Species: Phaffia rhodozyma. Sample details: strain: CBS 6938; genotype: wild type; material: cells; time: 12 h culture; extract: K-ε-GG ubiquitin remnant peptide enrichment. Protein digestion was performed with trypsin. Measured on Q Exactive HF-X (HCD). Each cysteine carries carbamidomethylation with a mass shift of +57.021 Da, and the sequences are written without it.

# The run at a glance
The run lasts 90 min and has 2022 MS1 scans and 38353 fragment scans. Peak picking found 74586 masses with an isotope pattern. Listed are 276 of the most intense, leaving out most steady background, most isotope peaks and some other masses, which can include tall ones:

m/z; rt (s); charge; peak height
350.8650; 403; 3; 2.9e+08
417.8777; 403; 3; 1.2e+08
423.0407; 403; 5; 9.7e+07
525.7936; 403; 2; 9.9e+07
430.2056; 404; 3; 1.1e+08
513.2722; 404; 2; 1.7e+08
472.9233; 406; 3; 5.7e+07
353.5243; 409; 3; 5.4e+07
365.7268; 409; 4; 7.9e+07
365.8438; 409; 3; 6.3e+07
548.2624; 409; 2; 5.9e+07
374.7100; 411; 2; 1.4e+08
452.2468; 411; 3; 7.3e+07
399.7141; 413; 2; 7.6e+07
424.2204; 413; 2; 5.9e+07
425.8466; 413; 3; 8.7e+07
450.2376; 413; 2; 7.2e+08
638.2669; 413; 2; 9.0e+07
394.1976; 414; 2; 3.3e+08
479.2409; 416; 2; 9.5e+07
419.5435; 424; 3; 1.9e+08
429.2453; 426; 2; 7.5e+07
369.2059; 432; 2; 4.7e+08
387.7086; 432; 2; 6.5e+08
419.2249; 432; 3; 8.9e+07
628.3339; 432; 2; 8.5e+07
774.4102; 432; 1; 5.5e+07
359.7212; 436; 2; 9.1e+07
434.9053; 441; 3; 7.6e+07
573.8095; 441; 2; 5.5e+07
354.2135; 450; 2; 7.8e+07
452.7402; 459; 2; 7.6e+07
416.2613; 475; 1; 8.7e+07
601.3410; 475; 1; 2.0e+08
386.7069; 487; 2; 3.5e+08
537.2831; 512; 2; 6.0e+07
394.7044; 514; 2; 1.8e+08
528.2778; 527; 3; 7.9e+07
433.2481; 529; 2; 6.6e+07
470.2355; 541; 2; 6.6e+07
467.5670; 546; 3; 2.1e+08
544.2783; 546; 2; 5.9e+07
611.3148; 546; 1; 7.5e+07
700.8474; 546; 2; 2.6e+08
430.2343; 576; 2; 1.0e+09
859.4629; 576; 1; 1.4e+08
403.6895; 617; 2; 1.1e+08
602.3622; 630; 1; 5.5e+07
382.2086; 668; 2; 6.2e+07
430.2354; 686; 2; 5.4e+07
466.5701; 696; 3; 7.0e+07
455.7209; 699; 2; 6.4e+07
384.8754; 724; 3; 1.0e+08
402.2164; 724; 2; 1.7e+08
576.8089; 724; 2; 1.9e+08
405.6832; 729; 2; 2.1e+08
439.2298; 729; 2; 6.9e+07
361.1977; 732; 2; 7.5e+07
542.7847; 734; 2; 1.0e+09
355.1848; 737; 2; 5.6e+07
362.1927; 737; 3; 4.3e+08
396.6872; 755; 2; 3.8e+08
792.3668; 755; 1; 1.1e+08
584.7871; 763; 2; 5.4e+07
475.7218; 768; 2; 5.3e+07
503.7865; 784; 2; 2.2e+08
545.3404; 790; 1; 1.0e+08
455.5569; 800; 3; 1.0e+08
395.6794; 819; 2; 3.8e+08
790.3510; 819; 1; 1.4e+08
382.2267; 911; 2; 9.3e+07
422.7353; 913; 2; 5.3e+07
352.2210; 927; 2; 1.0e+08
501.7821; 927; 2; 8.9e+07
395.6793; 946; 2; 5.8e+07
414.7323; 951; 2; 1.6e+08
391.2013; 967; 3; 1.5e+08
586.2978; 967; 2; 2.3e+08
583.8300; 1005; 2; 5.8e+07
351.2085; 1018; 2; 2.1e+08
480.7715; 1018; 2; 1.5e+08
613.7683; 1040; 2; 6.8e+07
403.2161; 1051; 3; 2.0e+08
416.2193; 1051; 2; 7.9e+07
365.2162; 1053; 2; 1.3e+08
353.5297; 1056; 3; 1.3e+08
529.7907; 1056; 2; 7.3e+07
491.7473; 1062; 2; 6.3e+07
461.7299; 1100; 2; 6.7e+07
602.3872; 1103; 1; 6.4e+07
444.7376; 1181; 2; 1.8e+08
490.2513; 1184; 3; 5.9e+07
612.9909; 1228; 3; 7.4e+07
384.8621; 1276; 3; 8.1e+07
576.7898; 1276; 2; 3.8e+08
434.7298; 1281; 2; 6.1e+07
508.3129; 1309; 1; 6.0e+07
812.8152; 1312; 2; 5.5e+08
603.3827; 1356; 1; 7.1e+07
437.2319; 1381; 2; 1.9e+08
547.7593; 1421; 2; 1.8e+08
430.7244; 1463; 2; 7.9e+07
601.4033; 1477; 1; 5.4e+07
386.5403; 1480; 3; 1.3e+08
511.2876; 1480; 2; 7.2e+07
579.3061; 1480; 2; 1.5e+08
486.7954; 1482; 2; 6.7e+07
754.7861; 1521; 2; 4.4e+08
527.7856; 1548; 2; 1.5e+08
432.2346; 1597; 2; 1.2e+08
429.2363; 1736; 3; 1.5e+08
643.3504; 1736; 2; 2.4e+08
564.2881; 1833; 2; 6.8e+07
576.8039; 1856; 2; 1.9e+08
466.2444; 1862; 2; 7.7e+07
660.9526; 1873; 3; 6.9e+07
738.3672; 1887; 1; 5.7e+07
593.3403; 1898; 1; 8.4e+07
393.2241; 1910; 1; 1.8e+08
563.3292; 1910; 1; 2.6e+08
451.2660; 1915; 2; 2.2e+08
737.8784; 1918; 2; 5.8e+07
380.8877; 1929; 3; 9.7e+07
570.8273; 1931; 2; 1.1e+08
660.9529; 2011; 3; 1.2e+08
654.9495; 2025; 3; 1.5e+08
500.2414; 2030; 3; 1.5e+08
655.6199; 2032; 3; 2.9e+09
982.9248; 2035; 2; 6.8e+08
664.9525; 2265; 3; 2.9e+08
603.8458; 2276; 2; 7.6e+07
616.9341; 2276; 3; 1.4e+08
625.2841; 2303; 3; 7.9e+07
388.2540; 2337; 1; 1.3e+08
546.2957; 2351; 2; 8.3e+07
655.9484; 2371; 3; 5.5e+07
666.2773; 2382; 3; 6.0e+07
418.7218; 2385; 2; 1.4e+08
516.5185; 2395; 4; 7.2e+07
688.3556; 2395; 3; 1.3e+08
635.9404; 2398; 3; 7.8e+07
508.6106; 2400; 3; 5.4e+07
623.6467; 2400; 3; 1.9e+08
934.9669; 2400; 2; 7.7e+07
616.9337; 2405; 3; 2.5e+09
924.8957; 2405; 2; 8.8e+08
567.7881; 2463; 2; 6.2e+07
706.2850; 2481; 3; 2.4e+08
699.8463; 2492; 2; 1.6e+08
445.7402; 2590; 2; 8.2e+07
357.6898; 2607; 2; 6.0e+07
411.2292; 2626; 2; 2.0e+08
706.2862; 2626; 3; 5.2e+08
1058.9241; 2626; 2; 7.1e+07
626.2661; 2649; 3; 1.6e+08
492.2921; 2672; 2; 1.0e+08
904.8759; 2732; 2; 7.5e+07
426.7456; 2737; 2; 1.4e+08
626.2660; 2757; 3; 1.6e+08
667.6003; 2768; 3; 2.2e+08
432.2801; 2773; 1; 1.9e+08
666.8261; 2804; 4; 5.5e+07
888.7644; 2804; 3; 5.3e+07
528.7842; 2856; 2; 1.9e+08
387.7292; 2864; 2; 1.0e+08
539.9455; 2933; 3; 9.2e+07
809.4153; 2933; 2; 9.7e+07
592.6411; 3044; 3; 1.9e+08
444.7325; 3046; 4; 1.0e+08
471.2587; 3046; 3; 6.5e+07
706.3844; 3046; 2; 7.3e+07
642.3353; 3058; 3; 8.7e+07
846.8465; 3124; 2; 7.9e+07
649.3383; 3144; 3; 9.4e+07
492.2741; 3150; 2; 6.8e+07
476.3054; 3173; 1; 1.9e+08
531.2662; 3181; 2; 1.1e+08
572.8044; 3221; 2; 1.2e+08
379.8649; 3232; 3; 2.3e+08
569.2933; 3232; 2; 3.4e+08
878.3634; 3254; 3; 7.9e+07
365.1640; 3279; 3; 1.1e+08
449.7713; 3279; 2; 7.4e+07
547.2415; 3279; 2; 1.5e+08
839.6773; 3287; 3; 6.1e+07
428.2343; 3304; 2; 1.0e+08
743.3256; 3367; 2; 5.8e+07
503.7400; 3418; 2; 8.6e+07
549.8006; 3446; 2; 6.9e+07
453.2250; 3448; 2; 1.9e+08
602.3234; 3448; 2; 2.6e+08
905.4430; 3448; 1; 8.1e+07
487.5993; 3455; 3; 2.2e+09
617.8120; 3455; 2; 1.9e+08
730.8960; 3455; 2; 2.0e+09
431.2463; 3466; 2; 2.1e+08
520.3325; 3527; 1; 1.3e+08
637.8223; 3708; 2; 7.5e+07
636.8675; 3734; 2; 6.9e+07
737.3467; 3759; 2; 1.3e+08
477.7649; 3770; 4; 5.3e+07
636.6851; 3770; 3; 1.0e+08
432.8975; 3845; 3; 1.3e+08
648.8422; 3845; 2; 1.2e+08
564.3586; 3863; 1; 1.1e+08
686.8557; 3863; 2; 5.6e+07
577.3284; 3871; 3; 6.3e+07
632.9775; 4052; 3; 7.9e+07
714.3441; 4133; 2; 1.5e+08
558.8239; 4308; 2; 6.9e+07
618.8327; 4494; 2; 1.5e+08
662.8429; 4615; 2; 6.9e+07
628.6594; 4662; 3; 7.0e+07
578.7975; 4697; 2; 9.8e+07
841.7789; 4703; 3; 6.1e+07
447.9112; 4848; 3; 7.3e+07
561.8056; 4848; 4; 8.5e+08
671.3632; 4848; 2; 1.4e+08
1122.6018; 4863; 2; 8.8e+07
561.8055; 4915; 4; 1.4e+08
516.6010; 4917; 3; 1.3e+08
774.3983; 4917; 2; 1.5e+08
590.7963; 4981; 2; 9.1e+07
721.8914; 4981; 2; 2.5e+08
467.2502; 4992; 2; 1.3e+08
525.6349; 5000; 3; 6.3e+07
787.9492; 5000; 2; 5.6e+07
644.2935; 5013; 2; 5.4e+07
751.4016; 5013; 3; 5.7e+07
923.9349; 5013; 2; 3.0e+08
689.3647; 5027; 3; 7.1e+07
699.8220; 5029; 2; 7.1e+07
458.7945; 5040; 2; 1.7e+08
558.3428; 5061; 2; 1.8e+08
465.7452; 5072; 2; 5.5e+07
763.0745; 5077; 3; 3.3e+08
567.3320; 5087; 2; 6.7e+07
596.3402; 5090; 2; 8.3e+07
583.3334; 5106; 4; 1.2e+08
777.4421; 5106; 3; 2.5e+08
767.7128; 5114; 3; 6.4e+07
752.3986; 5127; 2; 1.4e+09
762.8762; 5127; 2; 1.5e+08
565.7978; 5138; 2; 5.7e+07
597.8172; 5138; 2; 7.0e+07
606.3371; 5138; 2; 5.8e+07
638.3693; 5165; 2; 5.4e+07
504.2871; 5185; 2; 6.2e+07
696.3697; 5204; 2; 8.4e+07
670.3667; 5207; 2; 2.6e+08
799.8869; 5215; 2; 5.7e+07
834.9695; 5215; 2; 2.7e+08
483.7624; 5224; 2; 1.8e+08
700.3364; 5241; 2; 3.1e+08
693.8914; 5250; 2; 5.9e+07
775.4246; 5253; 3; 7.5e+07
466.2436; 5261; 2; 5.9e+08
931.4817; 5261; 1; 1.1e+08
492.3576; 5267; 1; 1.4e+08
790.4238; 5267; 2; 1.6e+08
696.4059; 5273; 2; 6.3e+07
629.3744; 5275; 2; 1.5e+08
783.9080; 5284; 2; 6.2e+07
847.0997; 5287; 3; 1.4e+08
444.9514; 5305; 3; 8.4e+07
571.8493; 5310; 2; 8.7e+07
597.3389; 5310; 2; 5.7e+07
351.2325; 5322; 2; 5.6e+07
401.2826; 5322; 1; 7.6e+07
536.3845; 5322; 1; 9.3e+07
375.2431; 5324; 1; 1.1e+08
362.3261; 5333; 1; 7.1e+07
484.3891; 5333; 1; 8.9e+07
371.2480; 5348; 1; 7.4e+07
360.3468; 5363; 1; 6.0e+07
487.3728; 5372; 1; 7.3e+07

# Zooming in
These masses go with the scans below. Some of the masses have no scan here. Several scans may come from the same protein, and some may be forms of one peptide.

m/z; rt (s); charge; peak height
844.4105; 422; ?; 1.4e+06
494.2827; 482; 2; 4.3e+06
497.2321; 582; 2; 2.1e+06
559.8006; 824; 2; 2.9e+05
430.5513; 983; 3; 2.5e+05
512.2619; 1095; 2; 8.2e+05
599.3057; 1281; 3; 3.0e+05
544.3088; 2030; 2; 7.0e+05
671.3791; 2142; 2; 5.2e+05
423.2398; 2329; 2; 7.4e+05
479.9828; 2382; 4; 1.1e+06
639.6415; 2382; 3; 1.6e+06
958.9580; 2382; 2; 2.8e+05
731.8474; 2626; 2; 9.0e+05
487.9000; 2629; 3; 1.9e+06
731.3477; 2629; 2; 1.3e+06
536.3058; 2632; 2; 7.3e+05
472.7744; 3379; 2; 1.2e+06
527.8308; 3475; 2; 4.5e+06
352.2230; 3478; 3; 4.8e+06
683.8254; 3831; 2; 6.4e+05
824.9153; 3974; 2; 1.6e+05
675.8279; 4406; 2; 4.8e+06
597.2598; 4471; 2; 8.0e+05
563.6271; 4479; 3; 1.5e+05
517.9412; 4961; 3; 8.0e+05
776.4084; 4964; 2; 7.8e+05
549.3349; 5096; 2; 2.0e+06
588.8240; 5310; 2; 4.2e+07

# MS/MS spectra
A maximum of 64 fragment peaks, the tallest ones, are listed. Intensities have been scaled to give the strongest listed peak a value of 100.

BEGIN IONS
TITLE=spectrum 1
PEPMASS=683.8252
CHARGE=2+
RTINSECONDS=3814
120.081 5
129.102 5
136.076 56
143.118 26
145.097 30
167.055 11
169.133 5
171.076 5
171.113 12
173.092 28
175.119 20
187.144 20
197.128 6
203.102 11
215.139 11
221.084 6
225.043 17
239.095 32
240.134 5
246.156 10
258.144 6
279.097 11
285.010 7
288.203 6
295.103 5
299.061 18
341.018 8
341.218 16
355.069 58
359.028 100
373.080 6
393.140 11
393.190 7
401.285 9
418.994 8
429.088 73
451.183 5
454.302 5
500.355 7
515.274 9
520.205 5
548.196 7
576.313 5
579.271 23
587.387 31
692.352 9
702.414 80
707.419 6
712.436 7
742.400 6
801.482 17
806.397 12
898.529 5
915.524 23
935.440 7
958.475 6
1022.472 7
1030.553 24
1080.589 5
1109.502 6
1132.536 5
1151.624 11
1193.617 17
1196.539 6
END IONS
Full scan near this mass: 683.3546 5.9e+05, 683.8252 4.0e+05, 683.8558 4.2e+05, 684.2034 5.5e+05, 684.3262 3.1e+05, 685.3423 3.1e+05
Peak identities: a2 = 143.118, y4 = 579.271, y1 = 175.119, b2 = 171.113, y6 = 806.397, y2 = 246.156, y4-64 = 515.274, y5 = 692.352, y8 = 1022.472, y7 = 935.440, y3 = 393.190, y8-64 = 958.475, y10 = 1196.539, y6-64 = 742.400, y9 = 1109.502, b3 = 258.144, y10-64 = 1132.536, b3-18 = 240.134
Proposed peptide: GLSSSENIWM(+15.99)AR
Reliability: 99%
Other contenders: n/a
Protein: Elongation factor 3 (A0A0F7SH72, Phaffia rhodozyma)

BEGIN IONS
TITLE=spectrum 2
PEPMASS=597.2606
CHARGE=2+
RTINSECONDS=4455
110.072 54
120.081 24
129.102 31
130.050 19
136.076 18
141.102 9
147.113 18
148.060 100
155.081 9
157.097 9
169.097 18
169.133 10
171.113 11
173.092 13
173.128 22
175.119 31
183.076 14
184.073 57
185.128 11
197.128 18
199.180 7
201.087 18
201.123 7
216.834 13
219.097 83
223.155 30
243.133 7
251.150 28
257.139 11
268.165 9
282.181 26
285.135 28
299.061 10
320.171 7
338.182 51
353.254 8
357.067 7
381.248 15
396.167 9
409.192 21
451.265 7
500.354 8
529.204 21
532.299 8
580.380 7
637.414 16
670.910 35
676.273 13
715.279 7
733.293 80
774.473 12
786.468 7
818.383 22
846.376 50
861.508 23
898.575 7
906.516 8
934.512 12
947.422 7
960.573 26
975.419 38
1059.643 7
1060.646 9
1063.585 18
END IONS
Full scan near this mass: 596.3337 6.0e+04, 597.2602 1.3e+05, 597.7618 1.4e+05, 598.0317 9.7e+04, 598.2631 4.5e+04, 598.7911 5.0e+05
Peak identities: y1 = 148.060, y2 = 219.097, b6 = 733.293, immonium H = 110.072, b7 = 846.376, b8 = 975.419, b2 = 285.135, immonium F = 120.081, a7 = 818.383, b4 = 529.204, y1-18 = 130.050, y2-18 = 201.087, b5 = 676.273, int(GL) = 171.113, a2 = 257.139, b3-18 = 396.167, b6-18 = 715.279, int(LE) = 243.133, a8 = 947.422
Proposed peptide: HFEDFGLEAE
Reliability: 99%
Other contenders: n/a
Protein: Elongation factor 3 (A0A0F7SH72, Phaffia rhodozyma)

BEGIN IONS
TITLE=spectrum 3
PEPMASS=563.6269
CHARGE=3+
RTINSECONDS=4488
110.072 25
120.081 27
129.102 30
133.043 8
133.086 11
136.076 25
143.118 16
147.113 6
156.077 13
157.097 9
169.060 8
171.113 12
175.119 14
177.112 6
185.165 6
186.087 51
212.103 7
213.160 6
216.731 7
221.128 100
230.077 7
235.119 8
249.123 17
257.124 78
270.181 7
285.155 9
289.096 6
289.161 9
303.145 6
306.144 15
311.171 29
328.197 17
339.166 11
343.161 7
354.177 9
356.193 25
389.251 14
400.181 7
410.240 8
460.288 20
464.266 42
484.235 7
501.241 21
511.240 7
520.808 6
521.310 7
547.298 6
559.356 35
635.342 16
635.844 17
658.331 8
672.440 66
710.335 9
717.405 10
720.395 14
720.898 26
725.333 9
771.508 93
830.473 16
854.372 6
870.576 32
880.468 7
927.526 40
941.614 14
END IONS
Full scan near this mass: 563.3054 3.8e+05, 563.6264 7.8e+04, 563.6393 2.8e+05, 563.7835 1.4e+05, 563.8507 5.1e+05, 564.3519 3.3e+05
Peak identities: immonium F = 120.081, immonium Y = 136.076, immonium H = 110.072, y1 = 156.077, b7 = 717.405, y6 = 710.335, b2 = 235.119, y4 = 511.240, b8 = 880.468, y2 = 303.145, b5 = 547.298
Proposed peptide: HPNVVIGYVAQHAFH
Reliability: 85%
Other contenders: n/a
Protein: Elongation factor 3 (A0A0F7SH72, Phaffia rhodozyma)

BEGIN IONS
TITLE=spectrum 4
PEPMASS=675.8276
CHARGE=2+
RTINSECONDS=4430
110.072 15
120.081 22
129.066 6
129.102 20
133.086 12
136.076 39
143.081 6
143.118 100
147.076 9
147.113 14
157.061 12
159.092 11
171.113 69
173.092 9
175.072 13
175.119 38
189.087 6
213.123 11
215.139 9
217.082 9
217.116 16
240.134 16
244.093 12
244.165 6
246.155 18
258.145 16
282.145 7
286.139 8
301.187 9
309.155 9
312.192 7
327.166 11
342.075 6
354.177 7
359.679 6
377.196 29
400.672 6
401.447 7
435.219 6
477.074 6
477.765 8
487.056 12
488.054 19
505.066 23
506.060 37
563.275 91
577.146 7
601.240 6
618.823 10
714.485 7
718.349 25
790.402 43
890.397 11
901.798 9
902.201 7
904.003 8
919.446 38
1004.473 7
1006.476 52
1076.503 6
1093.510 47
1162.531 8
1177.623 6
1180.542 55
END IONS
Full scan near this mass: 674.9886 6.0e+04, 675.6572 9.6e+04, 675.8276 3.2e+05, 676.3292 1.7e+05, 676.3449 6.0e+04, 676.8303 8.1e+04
Relative to scan 1, this peptide measures about 16.00 Da lighter. Recurring here: that scan's b2, b3, y1 and y2. Shifted by that mass: that scan's y3 to 377.196, y4 to 563.275, y6 to 790.402, y7 to 919.446, y8 to 1006.476.
Peak identities: a2 = 143.118, y4 = 563.275, b2 = 171.113, y10 = 1180.542, y8 = 1006.476, y9 = 1093.510, y6 = 790.402, y7 = 919.446, y1 = 175.119, y3 = 377.196, y2 = 246.155, b3-18 = 240.134, b3 = 258.145, int(SS) = 175.072, int(SS-18) = 157.061, int(EN) = 244.093, b4-18 = 327.166, immonium W = 159.092, int(SS-28) = 147.076, int(SE) = 217.082, y10-18 = 1162.531, int(SE-28) = 189.087
Proposed peptide: GLSSSENIWMAR
Reliability: 99%
Other contenders: n/a
Protein: Elongation factor 3 (A0A0F7SH72, Phaffia rhodozyma)

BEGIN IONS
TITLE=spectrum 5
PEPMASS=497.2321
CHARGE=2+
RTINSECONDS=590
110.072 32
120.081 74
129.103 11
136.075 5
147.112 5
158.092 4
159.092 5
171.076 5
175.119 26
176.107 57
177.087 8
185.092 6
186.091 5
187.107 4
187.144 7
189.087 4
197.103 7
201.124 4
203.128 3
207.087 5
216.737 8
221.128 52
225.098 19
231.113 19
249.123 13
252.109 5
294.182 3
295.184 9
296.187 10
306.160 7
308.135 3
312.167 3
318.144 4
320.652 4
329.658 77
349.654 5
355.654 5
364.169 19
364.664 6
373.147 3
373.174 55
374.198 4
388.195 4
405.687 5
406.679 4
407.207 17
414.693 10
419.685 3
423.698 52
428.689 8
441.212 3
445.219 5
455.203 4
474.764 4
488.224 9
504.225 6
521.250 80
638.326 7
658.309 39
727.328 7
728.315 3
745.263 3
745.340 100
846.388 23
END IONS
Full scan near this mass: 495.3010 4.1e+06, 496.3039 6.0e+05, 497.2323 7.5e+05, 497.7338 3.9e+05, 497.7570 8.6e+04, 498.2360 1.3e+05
Peak identities: y6 = 745.340, y4 = 521.250, y5^2 = 329.658, immonium F = 120.081, y6^2 = 373.174, a2 = 221.128, y7^2 = 423.698, y5 = 658.309, immonium H = 110.072, y1 = 175.119, y7 = 846.388, y6-18^2 = 364.169, b2-18 = 231.113, int(SH) = 225.098, y3 = 407.207, b2 = 249.123, y7-18^2 = 414.693, precursor-18^2 = 488.224, int(SH-28) = 197.103, y2 = 306.160, y6-18 = 727.328, y4-17 = 504.225, y6-17^2 = 364.664, int(SH-18) = 207.087, int(HN) = 252.109, int(TS-18) = 171.076, y1-17 = 158.092, int(TS) = 189.087, b3-18 = 318.144, y5-18^2 = 320.652, b4-18 = 455.203, y6-17 = 728.315
Proposed peptide: FTSHNTMR
Reliability: 99%
Other contenders: n/a
Protein: Elongation factor 3 (A0A0F7SH72, Phaffia rhodozyma)

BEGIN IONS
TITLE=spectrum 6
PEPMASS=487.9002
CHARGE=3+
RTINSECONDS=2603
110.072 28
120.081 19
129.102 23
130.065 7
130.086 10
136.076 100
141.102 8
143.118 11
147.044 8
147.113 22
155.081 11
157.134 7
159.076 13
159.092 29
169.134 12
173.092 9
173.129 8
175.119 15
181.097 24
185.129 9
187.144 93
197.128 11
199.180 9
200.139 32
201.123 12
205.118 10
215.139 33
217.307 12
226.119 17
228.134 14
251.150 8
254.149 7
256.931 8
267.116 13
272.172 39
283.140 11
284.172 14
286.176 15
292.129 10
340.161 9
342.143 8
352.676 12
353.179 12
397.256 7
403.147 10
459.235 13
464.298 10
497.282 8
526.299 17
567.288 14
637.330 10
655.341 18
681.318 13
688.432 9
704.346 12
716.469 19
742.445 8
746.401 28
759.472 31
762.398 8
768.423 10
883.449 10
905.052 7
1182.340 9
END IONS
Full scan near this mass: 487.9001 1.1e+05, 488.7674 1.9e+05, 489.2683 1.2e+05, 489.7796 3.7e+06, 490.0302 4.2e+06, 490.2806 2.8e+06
Peak identities: immonium Y = 136.076, immonium H = 110.072, y1-18 = 129.102, y1 = 147.113, y5 = 655.341, y4 = 526.299, y2 = 284.172, y1-17 = 130.086, y6 = 768.423, b2 = 292.129, int(TGED) = 403.147, y5-18 = 637.330, y7 = 883.449, y3 = 397.256
Proposed peptide: YQTGEDLEELHK
Reliability: 99%
Other contenders: n/a
Protein: Elongation factor 3 (A0A0F7SH72, Phaffia rhodozyma)

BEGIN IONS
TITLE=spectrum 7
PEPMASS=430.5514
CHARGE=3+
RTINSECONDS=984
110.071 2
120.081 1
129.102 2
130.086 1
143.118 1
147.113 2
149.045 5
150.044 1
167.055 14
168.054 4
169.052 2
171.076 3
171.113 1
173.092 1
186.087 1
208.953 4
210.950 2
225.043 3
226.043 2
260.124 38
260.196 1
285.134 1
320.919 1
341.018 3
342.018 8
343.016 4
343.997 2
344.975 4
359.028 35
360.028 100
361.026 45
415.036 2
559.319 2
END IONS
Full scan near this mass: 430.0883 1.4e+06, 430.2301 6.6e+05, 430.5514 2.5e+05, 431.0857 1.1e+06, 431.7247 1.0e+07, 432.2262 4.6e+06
Peak identities: y1 = 147.113, y1-18 = 129.102, immonium H = 110.071, immonium F = 120.081, b2 = 285.134, y1-17 = 130.086
Proposed peptide: FHHIDQHLDK
Reliability: 30%
Other contenders: n/a
Protein: Elongation factor 3 (A0A0F7SH72, Phaffia rhodozyma), if the peptide is right

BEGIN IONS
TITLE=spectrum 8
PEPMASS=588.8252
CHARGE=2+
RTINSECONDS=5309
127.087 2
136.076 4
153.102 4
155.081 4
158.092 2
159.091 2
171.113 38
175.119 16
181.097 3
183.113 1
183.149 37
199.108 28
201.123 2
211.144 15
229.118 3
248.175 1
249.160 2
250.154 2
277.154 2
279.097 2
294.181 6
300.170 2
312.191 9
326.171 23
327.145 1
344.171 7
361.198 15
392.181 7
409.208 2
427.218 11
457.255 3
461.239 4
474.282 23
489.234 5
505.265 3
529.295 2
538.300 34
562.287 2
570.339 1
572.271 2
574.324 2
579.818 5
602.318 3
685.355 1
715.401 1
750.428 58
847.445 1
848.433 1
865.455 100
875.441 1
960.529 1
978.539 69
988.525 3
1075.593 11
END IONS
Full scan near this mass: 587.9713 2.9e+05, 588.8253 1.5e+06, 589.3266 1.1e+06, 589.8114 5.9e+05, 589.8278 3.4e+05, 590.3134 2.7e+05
Peak identities: y6 = 865.455, y7 = 978.539, y5 = 750.428, a2 = 171.113, int(PL-28) = 183.149, y8^2 = 538.300, b2 = 199.108, int(PLD) = 326.171, y3 = 474.282, y1 = 175.119, y2 = 361.198, int(PL) = 211.144, b4 = 427.218, y8 = 1075.593, b3 = 312.191, int(LDY) = 392.181, y2-17 = 344.171, b3-18 = 294.181, precursor-18^2 = 579.818, int(PLDY) = 489.234, immonium Y = 136.076, y3-17 = 457.255, int(LDYL) = 505.265, int(LD) = 229.118, b2-18 = 181.097, int(PLDYL) = 602.318, immonium W = 159.091, int(LD-28) = 201.123, int(DY) = 279.097, int(YL) = 277.154, b4-18 = 409.208, int(YL-28) = 249.160, y1-17 = 158.092, b5-18 = 572.271, int(LW) = 300.170, y8-18^2 = 529.295, y6-17 = 848.433, int(PLDYLL) = 715.401, y6-18 = 847.445, y7-18 = 960.529, b6-18 = 685.355, y4-17 = 570.339
Proposed peptide: TPLDYLLWR
Reliability: 99%
Other contenders: n/a
Protein: Elongation factor 3 (A0A0F7SH72, Phaffia rhodozyma)

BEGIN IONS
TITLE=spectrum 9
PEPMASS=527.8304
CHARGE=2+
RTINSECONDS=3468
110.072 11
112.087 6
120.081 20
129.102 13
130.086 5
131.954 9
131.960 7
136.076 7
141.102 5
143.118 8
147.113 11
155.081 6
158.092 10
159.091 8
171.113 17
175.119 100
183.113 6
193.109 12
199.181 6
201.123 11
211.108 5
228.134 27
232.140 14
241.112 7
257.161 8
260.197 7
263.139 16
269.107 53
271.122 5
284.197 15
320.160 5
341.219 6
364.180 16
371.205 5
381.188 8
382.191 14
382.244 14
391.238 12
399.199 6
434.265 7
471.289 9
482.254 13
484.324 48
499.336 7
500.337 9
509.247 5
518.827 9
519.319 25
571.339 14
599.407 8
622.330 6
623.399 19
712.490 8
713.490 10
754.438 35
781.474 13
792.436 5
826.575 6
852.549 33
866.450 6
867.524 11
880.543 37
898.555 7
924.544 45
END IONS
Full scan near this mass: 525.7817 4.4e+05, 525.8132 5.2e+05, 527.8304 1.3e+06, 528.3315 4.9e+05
Peak identities: y1 = 175.119, y4 = 484.324, y8-17 = 924.544, b8 = 880.543, y6-17 = 754.438, a8 = 852.549, precursor-17^2 = 519.319, y5-17 = 623.399, b2 = 171.113, b3 = 284.197, b5 = 571.339, b7 = 781.474, b7^2 = 391.238, y7-17 = 867.524, y1-17 = 158.092, precursor-18^2 = 518.827, y8^2 = 471.289, y2-17 = 257.161, a2 = 143.118, y7-17^2 = 434.265, immonium R-17 = 112.087
Proposed peptide: LGLMRPLVR
Reliability: 99%
Other contenders: n/a
Protein: Elongation factor 3 (A0A0F7SH72, Phaffia rhodozyma)

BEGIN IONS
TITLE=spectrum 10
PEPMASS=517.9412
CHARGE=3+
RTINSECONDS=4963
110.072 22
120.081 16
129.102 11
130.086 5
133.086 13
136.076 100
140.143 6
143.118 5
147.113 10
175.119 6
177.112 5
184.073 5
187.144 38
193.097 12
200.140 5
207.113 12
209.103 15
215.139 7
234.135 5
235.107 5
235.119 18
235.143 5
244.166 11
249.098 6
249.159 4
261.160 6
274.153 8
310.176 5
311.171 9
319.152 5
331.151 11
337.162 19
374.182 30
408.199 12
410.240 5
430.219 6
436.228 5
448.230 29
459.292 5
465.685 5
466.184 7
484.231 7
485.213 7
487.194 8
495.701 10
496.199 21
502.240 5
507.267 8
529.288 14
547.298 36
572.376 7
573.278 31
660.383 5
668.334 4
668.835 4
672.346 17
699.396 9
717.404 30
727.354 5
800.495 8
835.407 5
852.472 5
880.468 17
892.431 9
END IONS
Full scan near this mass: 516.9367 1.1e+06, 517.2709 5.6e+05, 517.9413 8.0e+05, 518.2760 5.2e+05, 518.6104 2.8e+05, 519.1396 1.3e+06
Relative to scan 3, this peptide measures about 137.06 Da lighter. Recurring here: that scan's b2, b5, b7 and b8. Shifted by that mass: scan 3's y4 to 374.182 (y3 here), y6 to 573.278 (y5 here).
Peak identities: immonium Y = 136.076, b5 = 547.298, y5 = 573.278, y3 = 374.182, b7 = 717.404, b4 = 448.230, immonium H = 110.072, int(AQH) = 337.162, b2 = 235.119, y6 = 672.346, b8 = 880.468, immonium F = 120.081, int(HA) = 209.103, b5-18 = 529.288, int(AQHA) = 408.199, b3-18 = 331.151, b7-18 = 699.396, y8 = 892.431, int(PNV) = 311.171, b5^2 = 274.153, y4-17 = 485.213, y4-18 = 484.231, b4-18 = 430.219, int(PNVV) = 410.240, a8 = 852.472, y7 = 835.407, b6 = 660.383, y4 = 502.240, int(VAQH) = 436.228
Proposed peptide: HPNVVIGYVAQHAF
Reliability: 99%
Other contenders: n/a
Protein: Elongation factor 3 (A0A0F7SH72, Phaffia rhodozyma)

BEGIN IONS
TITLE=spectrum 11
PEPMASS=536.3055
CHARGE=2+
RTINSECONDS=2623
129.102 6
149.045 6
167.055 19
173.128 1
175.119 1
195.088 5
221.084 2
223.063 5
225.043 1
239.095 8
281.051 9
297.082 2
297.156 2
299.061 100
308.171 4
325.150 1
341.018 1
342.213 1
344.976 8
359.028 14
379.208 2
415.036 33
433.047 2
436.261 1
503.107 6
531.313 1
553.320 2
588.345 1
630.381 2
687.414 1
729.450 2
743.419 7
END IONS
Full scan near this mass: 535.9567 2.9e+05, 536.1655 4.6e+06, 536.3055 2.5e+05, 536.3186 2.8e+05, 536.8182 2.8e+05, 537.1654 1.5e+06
Peak identities: y1-18 = 129.102, y7 = 729.450, y6 = 630.381, b4-18 = 325.150, y5 = 531.313
Proposed peptide: EGGVVVVEGVK
Reliability: 90%
Other contenders: n/a
Protein: Elongation factor 3 (A0A0F7SH72, Phaffia rhodozyma)

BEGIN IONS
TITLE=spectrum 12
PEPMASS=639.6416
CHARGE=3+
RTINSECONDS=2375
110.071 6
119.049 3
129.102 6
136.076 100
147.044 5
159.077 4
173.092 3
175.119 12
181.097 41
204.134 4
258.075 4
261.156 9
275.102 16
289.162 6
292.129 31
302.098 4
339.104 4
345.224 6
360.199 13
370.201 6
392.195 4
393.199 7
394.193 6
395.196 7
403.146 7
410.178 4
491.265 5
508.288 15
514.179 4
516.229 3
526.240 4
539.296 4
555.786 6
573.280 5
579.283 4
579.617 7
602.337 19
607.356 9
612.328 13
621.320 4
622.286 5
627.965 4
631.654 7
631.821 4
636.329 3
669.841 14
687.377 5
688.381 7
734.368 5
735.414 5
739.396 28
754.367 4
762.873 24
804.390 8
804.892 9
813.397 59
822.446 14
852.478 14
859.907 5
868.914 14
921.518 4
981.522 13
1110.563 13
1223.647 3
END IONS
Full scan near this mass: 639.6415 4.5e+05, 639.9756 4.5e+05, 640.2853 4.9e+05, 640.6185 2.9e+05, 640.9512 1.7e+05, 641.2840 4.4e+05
Relative to scan 6, the neutral mass is about 455.22 Da heavier. Recurring here: that scan's b2. Shifted by that mass: that scan's y1 to 602.337 (y4 here), y2 to 739.396 (y5 here), y3 to 852.478 (y6 here), y4 to 981.522 (y7 here), y5 to 1110.563 (y8 here).
Peak identities: immonium Y = 136.076, y13^2 = 813.397, b2 = 292.129, y5 = 739.396, y12^2 = 762.873, y4 = 602.337, b2-17 = 275.102, y10^2 = 669.841, y14-17^2 = 868.914, y6 = 852.478, y9^2 = 612.328, y3 = 360.199, y8 = 1110.563, y7 = 981.522, y1 = 175.119, y13-18^2+i = 804.892, y13-18^2 = 804.390, int(TGED) = 403.146, y5^2 = 370.201, y2 = 289.162, y8^2 = 555.786, immonium H = 110.071, y7^2 = 491.265, y11^2 = 734.368, int(GED) = 302.098, y12-17^2 = 754.367, int(TG) = 159.077, y9 = 1223.647
Proposed peptide: YQTGEDLEELHK(+114.04)ANR
Reliability: 99%
Other contenders: n/a
Protein: Elongation factor 3 (A0A0F7SH72, Phaffia rhodozyma)

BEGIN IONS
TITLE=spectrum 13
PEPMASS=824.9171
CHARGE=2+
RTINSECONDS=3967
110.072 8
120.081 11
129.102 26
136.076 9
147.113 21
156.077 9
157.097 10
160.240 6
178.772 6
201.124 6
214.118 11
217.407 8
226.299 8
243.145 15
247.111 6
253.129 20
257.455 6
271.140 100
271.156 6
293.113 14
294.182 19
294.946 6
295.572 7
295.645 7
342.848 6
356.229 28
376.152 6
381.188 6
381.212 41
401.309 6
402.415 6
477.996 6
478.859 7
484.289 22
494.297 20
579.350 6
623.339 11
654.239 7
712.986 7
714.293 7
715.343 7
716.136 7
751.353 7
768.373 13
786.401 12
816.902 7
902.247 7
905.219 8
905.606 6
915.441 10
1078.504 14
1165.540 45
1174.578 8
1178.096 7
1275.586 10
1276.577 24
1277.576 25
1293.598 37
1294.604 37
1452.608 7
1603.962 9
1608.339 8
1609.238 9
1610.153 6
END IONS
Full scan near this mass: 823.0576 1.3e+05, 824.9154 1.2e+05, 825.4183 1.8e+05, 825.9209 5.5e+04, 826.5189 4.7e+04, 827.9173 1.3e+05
Peak identities: y9 = 1165.540, y3 = 381.212, y10+i = 1294.604, y10 = 1293.598, b2 = 356.229, y1-18 = 129.102, y10-17+i = 1277.576, y10-17 = 1276.577, b3 = 484.289, y1 = 147.113, y4 = 494.297, y2 = 294.182, y8 = 1078.504, y11^2 = 768.373, y6 = 786.401, immonium F = 120.081, y5 = 623.339, y7 = 915.441, y10-18 = 1275.586, immonium Y = 136.076
Proposed peptide: LK(+114.04)QSYEYEISFK
Reliability: 99%
Other contenders: n/a
Protein: Elongation factor 3 (A0A0F7SH72, Phaffia rhodozyma)

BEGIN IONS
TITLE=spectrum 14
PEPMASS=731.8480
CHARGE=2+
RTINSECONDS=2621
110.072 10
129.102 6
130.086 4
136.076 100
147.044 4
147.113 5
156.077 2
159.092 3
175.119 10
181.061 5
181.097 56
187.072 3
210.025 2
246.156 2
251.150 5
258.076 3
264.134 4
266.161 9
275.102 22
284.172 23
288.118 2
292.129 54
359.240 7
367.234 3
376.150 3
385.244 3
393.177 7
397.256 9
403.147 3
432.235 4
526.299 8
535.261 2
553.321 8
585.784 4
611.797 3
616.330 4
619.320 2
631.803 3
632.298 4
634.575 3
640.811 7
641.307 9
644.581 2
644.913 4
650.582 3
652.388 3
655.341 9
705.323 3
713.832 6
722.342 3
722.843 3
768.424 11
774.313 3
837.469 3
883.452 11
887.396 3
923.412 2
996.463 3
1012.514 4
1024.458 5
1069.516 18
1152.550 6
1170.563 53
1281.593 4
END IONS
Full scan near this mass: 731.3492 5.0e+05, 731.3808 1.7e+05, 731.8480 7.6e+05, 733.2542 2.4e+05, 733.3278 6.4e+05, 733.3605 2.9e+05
Peak identities: immonium Y = 136.076, b2 = 292.129, y10 = 1170.563, y2 = 284.172, b2-17 = 275.102, y9 = 1069.516, y7 = 883.452, y6 = 768.424, immonium H = 110.072, y2-18 = 266.161, y3 = 397.256, y5 = 655.341, y11-17^2 = 641.307, y4 = 526.299, b3 = 393.177, y11-18^2 = 640.811, y10-18 = 1152.550, y1-18 = 129.102, y1 = 147.113, int(LH) = 251.150, a2 = 264.134, y1-17 = 130.086, y11-17 = 1281.593, y10^2 = 585.784, b3-17 = 376.150, int(TGED) = 403.147, precursor-18^2+i = 722.843, precursor-18^2 = 722.342, int(GE) = 187.072, int(TGE) = 288.118, y9^2 = 535.261
Proposed peptide: YQTGEDLEELHK as its M+1 isotope
Reliability: 99%
Other contenders: n/a
Protein: Elongation factor 3 (A0A0F7SH72, Phaffia rhodozyma)

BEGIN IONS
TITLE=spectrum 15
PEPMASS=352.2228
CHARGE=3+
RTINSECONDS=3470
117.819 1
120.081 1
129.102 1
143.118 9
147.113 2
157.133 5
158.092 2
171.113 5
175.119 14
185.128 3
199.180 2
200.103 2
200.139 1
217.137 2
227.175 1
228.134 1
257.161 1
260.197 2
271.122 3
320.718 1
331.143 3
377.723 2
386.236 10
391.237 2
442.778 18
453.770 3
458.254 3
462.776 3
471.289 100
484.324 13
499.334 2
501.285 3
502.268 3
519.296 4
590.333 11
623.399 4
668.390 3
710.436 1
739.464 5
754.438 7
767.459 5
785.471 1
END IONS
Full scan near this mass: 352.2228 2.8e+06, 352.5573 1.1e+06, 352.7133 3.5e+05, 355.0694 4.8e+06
The same neutral mass as scan 9, at another charge and at about the same time. Recurring here: scan 9's b2, b7^2, y1, y4 and y8^2.
Peak identities: y8^2 = 471.289, y7^2 = 442.778, y1 = 175.119, y4 = 484.324, y6^2 = 386.236, a2 = 143.118, y6-17 = 754.438, b2 = 171.113, y5-17 = 623.399, int(GLMR) = 458.254, b6 = 668.390, y8-17^2 = 462.776, b7^2 = 391.237, y1-17 = 158.092, y6-17^2 = 377.723, y5^2 = 320.718, y2-17 = 257.161
Proposed peptide: LGLMRPLVR
Reliability: 99%
Other contenders: n/a
Protein: Elongation factor 3 (A0A0F7SH72, Phaffia rhodozyma)

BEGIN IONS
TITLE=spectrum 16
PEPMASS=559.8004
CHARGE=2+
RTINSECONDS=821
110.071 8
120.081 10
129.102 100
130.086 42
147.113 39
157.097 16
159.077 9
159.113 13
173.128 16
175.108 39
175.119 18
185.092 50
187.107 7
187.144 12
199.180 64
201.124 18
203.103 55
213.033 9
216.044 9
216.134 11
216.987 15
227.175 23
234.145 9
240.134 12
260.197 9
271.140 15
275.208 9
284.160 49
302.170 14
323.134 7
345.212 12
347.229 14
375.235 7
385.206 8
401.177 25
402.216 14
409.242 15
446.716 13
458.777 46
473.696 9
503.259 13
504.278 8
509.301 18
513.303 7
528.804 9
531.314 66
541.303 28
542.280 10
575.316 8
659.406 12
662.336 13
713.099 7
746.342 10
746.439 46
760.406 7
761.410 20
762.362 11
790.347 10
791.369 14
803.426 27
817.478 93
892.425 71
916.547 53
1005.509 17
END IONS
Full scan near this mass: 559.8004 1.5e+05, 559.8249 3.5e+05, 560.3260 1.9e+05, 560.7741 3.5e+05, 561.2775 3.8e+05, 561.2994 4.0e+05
Peak identities: y1-18 = 129.102, y7 = 892.425, a2 = 199.180, y1-17 = 130.086, y1 = 147.113, b2 = 227.175, y8 = 1005.509, y7^2 = 446.716, y8^2 = 503.259, y5 = 662.336, y2 = 275.208
Proposed peptide: ILTEEEEKK
Reliability: 90%
Other contenders: n/a
Protein: Elongation factor 3 (A0A0F7SH72, Phaffia rhodozyma)
Probable second peptide in the scan: TTVASKPSSLK [z=2] - b2 = 203.103, y2 = 260.197, b3 = 302.170, y3 = 347.229, y5 = 531.314, y6 = 659.406, y7 = 746.439, y8 = 817.478, y9 = 916.547

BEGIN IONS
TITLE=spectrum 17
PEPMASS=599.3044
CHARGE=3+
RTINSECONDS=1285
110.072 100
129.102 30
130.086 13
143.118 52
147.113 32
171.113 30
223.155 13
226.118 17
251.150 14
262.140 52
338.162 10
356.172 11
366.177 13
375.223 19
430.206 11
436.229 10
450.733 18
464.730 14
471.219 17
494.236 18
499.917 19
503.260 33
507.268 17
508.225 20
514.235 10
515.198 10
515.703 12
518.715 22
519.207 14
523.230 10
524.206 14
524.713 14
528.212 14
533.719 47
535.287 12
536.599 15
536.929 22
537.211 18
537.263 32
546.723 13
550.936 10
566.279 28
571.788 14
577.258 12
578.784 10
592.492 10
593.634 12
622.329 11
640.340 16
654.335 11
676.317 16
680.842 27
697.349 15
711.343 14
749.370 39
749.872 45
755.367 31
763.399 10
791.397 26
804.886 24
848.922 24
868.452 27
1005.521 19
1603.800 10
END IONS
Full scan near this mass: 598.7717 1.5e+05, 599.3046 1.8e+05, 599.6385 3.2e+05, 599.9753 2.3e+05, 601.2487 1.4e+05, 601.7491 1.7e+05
Peak identities: immonium H = 110.072, a2 = 143.118, y2 = 262.140, y12^2+i = 749.872, y12^2 = 749.370, y8^2 = 503.260, y1 = 147.113, y6 = 755.367, y1-18 = 129.102, b2 = 171.113, y14^3 = 566.279, y7 = 868.452, y11^2 = 680.842, b7 = 791.397, y13-17^2 = 804.886, y14^2 = 848.922, y12^3 = 499.917, y3 = 375.223, int(HIDQ) = 494.236, b5 = 507.268, y5 = 640.340, b12^2 = 711.343, b8^2 = 464.730, int(HI) = 251.150, y9^2 = 571.788, y1-17 = 130.086, int(HI-28) = 223.155, int(HID) = 366.177, precursor-17^3 = 593.634, y5-18 = 622.329, b6 = 654.335, int(HAF) = 356.172, b10^2 = 578.784, a7 = 763.399, b4 = 436.229
Proposed peptide: VAQHAFHHIDQHLDK
Reliability: 99%
Other contenders: n/a
Protein: Elongation factor 3 (A0A0F7SH72, Phaffia rhodozyma)

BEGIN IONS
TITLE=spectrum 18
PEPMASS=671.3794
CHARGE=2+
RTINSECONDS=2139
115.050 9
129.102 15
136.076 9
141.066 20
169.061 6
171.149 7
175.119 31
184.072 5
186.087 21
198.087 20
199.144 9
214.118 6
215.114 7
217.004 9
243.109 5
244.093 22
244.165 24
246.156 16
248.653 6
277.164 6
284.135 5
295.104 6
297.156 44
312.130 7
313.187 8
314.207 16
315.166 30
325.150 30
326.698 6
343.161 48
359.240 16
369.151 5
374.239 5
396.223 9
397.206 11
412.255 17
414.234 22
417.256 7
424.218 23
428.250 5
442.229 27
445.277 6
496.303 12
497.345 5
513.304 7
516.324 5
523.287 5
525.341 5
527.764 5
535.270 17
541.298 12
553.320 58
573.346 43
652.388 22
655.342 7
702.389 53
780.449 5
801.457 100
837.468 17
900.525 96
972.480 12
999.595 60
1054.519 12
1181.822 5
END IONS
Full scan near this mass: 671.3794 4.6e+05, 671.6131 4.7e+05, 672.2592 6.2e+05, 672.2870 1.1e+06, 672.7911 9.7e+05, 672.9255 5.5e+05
Compared with scan 11, this peptide measures about 270.15 Da heavier. Moved by the same mass: that scan's y5 to 801.457 (y6 here), y6 to 900.525 (y7 here), y7 to 999.595 (y8 here).
Peak identities: y6 = 801.457, y7 = 900.525, y8 = 999.595, y5 = 702.389, b4 = 343.161, y4 = 573.346, y1 = 175.119, b4-18 = 325.150, a4 = 315.166, b5 = 442.229, b5-18 = 424.218, a5 = 414.234, b3 = 244.093, b6 = 541.298, int(GG) = 115.050, int(VV) = 199.144, int(GGVV) = 313.187, int(VV-28) = 171.149, y2 = 417.256, a6 = 513.304, b2-18 = 169.061, int(GGV) = 214.118, b6-18 = 523.287, y3 = 516.324
Proposed peptide: EGGVVVVEGVK(+114.04)R
Reliability: 99%
Other contenders: n/a
Protein: Elongation factor 3 (A0A0F7SH72, Phaffia rhodozyma)

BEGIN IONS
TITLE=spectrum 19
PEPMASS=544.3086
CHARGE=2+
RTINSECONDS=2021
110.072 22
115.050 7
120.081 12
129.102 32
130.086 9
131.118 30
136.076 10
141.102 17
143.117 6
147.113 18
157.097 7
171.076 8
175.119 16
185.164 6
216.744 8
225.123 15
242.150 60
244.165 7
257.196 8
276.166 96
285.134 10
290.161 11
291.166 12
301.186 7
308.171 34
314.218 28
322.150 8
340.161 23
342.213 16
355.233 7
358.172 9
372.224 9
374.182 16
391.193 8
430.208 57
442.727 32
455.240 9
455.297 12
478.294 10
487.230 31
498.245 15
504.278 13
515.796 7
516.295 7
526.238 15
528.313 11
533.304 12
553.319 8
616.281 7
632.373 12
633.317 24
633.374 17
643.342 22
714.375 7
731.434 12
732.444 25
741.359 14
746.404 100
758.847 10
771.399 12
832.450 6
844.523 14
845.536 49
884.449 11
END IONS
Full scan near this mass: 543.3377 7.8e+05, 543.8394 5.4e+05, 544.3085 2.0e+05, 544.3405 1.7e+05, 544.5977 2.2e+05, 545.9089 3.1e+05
Peak identities: y6 = 746.404, y2 = 276.166, a2 = 314.218, y5 = 633.317, b2 = 342.213, y1 = 175.119, y4 = 504.278, b3 = 455.297, y3 = 391.193
Proposed peptide: K(+114.04)VLELDTR
Reliability: 99%
Other contenders: n/a
Protein: Elongation factor 3 (A0A0F7SH72, Phaffia rhodozyma)

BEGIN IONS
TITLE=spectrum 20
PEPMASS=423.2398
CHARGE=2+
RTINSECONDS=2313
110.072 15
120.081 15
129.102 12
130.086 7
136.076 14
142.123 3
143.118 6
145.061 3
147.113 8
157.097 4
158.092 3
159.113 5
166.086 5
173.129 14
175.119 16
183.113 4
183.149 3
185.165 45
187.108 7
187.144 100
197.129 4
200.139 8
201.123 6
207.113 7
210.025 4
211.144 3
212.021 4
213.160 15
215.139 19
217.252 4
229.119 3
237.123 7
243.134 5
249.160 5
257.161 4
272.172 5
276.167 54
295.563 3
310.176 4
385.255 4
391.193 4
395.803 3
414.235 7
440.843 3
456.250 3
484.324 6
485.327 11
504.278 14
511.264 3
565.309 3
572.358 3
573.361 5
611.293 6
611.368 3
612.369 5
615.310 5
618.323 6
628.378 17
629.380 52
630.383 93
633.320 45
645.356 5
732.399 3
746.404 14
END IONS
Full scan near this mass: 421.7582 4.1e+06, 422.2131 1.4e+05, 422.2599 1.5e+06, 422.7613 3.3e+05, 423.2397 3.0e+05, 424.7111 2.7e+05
Against scan 19, the neutral mass is about 242.14 Da lighter. Recurring here: that scan's y1, y2, y3, y4, y5 and y6. Moved by the same mass: scan 19's b3 to 213.160 (b2 here).
Peak identities: y2 = 276.167, y5 = 633.320, a2 = 185.165, y1 = 175.119, b2 = 213.160, y4 = 504.278, y6 = 746.404, precursor-18^2 = 414.235, y5-18 = 615.310, y3 = 391.193, y1-17 = 158.092
Proposed peptide: VLELDTR
Reliability: 99%
Other contenders: n/a
Protein: Elongation factor 3 (A0A0F7SH72, Phaffia rhodozyma)

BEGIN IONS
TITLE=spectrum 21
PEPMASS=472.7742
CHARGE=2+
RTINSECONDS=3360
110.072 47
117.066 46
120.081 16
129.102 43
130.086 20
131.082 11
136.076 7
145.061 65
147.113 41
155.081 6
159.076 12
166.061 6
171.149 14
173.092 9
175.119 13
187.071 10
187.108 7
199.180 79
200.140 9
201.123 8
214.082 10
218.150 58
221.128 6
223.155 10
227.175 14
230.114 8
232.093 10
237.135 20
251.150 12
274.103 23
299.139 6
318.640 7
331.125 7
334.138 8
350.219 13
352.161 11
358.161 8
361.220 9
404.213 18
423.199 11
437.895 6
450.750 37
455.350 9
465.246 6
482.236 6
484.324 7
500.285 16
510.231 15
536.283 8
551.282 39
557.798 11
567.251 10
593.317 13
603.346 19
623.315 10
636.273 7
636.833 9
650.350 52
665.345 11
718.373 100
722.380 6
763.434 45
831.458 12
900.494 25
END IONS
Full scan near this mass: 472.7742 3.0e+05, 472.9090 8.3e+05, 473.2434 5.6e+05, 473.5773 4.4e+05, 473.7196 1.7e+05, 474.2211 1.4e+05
Peak identities: y6 = 718.373, a2 = 199.180, y5 = 603.346, b2 = 227.175, y1 = 175.119, y7 = 831.458, y3 = 361.220, int(IDE) = 358.161
Proposed peptide: LIDELVSR
Reliability: 98%
Other contenders: n/a
Protein: Elongation factor 3 (A0A0F7SH72, Phaffia rhodozyma)
Probable second peptide in the scan: SGSADVHIVFGEAK [z=3] - b2 = 145.061, y1 = 147.113, y2 = 218.150, b3 = 232.093, y4 = 404.213, y5 = 551.282, y6 = 650.350, y7 = 763.434, y8 = 900.494

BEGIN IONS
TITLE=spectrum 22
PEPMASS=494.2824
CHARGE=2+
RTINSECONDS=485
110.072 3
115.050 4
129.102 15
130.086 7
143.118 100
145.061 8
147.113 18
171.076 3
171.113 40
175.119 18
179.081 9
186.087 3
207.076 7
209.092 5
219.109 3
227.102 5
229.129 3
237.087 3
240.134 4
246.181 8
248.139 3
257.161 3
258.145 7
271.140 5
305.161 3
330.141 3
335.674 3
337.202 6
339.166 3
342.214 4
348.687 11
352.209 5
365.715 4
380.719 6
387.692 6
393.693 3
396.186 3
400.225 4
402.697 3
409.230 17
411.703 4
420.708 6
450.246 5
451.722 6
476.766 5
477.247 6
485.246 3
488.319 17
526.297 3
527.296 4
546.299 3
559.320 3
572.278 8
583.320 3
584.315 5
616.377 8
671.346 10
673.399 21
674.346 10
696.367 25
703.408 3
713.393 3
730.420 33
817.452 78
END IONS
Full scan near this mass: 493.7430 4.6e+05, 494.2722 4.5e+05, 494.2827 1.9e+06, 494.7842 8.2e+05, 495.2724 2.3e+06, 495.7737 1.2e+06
Peak identities: a2 = 143.118, y7 = 817.452, b2 = 171.113, y6 = 730.420, y5 = 673.399, y1 = 147.113, y3 = 488.319, y7^2 = 409.230, y1-18 = 129.102, y2 = 246.181, y4 = 616.377, int(SG) = 145.061, y1-17 = 130.086, b3 = 258.145, y5^2 = 337.202, int(GQK(+114.04)V) = 527.296, int(GG) = 115.050, y6^2 = 365.715, int(K(+114.04)V) = 342.214, y7-18^2 = 400.225, b3-18 = 240.134, int(GGQK(+114.04)) = 485.246, int(GQ) = 186.087, int(SGGQ) = 330.141, y6-17 = 713.393
Proposed peptide: GLSGGQK(+114.04)VK
Reliability: 99%
Other contenders: n/a
Protein: Elongation factor 3 (A0A0F7SH72, Phaffia rhodozyma)

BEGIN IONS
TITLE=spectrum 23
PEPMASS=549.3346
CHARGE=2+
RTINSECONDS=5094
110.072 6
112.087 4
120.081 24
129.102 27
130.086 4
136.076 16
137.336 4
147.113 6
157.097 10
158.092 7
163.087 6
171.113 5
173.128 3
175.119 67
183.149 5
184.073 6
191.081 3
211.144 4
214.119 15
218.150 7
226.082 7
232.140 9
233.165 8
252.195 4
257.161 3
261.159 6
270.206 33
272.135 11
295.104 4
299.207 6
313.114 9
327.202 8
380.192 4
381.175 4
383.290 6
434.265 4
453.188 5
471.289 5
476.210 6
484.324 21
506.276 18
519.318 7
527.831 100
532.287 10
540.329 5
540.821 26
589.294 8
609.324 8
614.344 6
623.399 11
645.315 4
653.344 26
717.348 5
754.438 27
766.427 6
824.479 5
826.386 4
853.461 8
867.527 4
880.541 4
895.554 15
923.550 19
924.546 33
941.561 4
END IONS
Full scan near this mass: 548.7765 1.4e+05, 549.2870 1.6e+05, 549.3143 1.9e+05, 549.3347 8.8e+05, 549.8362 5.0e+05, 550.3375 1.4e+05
Relative to scan 15, this peptide measures about 43.01 Da heavier. The peaks in common include scan 15's y1, y4 and y8^2. Shifted by that mass: scan 15's b2 to 214.119.
Peak identities: y1 = 175.119, y8-17 = 924.546, a1 = 129.102, y6-17 = 754.438, precursor-17^2 = 540.821, y4 = 484.324, b8 = 923.550, b2 = 214.119, a8 = 895.554, y5-17 = 623.399, b1 = 157.097, b3 = 327.202, y1-17 = 158.092, b5 = 614.344, a3 = 299.207, b7 = 824.479, int(PL-28) = 183.149, precursor-18^2 = 540.329, y8^2 = 471.289, int(GL) = 171.113, y7-17 = 867.527, y7-17^2 = 434.265, immonium R-17 = 112.087, int(PL) = 211.144, y2-17 = 257.161
Proposed peptide: (+43.01)-LGLMRPLVR
Reliability: 85%
Other contenders: n/a
Protein: Elongation factor 3 (A0A0F7SH72, Phaffia rhodozyma)

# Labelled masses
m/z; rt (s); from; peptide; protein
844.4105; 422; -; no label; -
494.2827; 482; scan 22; GLSGGQK(+114.04)VK; Elongation factor 3 (A0A0F7SH72)
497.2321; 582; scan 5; FTSHNTMR; Elongation factor 3 (A0A0F7SH72)
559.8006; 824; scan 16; ILTEEEEKK; Elongation factor 3 (A0A0F7SH72)
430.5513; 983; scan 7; FHHIDQHLDK (only a guess); Elongation factor 3 (A0A0F7SH72), if the peptide is right
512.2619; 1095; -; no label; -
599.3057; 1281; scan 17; VAQHAFHHIDQHLDK; Elongation factor 3 (A0A0F7SH72)
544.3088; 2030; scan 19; K(+114.04)VLELDTR; Elongation factor 3 (A0A0F7SH72)
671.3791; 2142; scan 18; EGGVVVVEGVK(+114.04)R; Elongation factor 3 (A0A0F7SH72)
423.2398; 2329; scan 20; VLELDTR; Elongation factor 3 (A0A0F7SH72)
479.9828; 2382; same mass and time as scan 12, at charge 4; YQTGEDLEELHK(+114.04)ANR; Elongation factor 3 (A0A0F7SH72)
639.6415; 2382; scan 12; YQTGEDLEELHK(+114.04)ANR; Elongation factor 3 (A0A0F7SH72)
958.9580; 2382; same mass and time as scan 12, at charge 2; YQTGEDLEELHK(+114.04)ANR; Elongation factor 3 (A0A0F7SH72)
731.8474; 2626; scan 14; YQTGEDLEELHK as its M+1 isotope; Elongation factor 3 (A0A0F7SH72)
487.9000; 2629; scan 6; YQTGEDLEELHK; Elongation factor 3 (A0A0F7SH72)
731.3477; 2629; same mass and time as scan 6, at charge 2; YQTGEDLEELHK; Elongation factor 3 (A0A0F7SH72)
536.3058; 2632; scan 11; EGGVVVVEGVK; Elongation factor 3 (A0A0F7SH72)
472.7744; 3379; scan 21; LIDELVSR; Elongation factor 3 (A0A0F7SH72)
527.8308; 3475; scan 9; LGLMRPLVR; Elongation factor 3 (A0A0F7SH72)
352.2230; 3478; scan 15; LGLMRPLVR; Elongation factor 3 (A0A0F7SH72)
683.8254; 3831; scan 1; GLSSSENIWM(+15.99)AR; Elongation factor 3 (A0A0F7SH72)
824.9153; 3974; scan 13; LK(+114.04)QSYEYEISFK; Elongation factor 3 (A0A0F7SH72)
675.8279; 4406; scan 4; GLSSSENIWMAR; Elongation factor 3 (A0A0F7SH72)
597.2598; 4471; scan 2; HFEDFGLEAE; Elongation factor 3 (A0A0F7SH72)
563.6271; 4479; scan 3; HPNVVIGYVAQHAFH; Elongation factor 3 (A0A0F7SH72)
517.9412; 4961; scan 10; HPNVVIGYVAQHAF; Elongation factor 3 (A0A0F7SH72)
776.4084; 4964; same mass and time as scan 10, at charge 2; HPNVVIGYVAQHAF; Elongation factor 3 (A0A0F7SH72)
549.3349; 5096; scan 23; (+43.01)-LGLMRPLVR; Elongation factor 3 (A0A0F7SH72)
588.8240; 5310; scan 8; TPLDYLLWR; Elongation factor 3 (A0A0F7SH72)

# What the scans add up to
- Scans 1, 2, 3, 4, 5, 6, 8, 9, 10, 11, 12, 13, 14, 15, 16, 17, 18, 19, 20, 21, 22 and 23: 18 peptides of Elongation factor 3 (A0A0F7SH72, Phaffia rhodozyma). These scans cover residues 734-789, 792-811, 814-837, 848-855, 860-868 and 874-900 of its 1040 residues. Scan 7 may belong here too.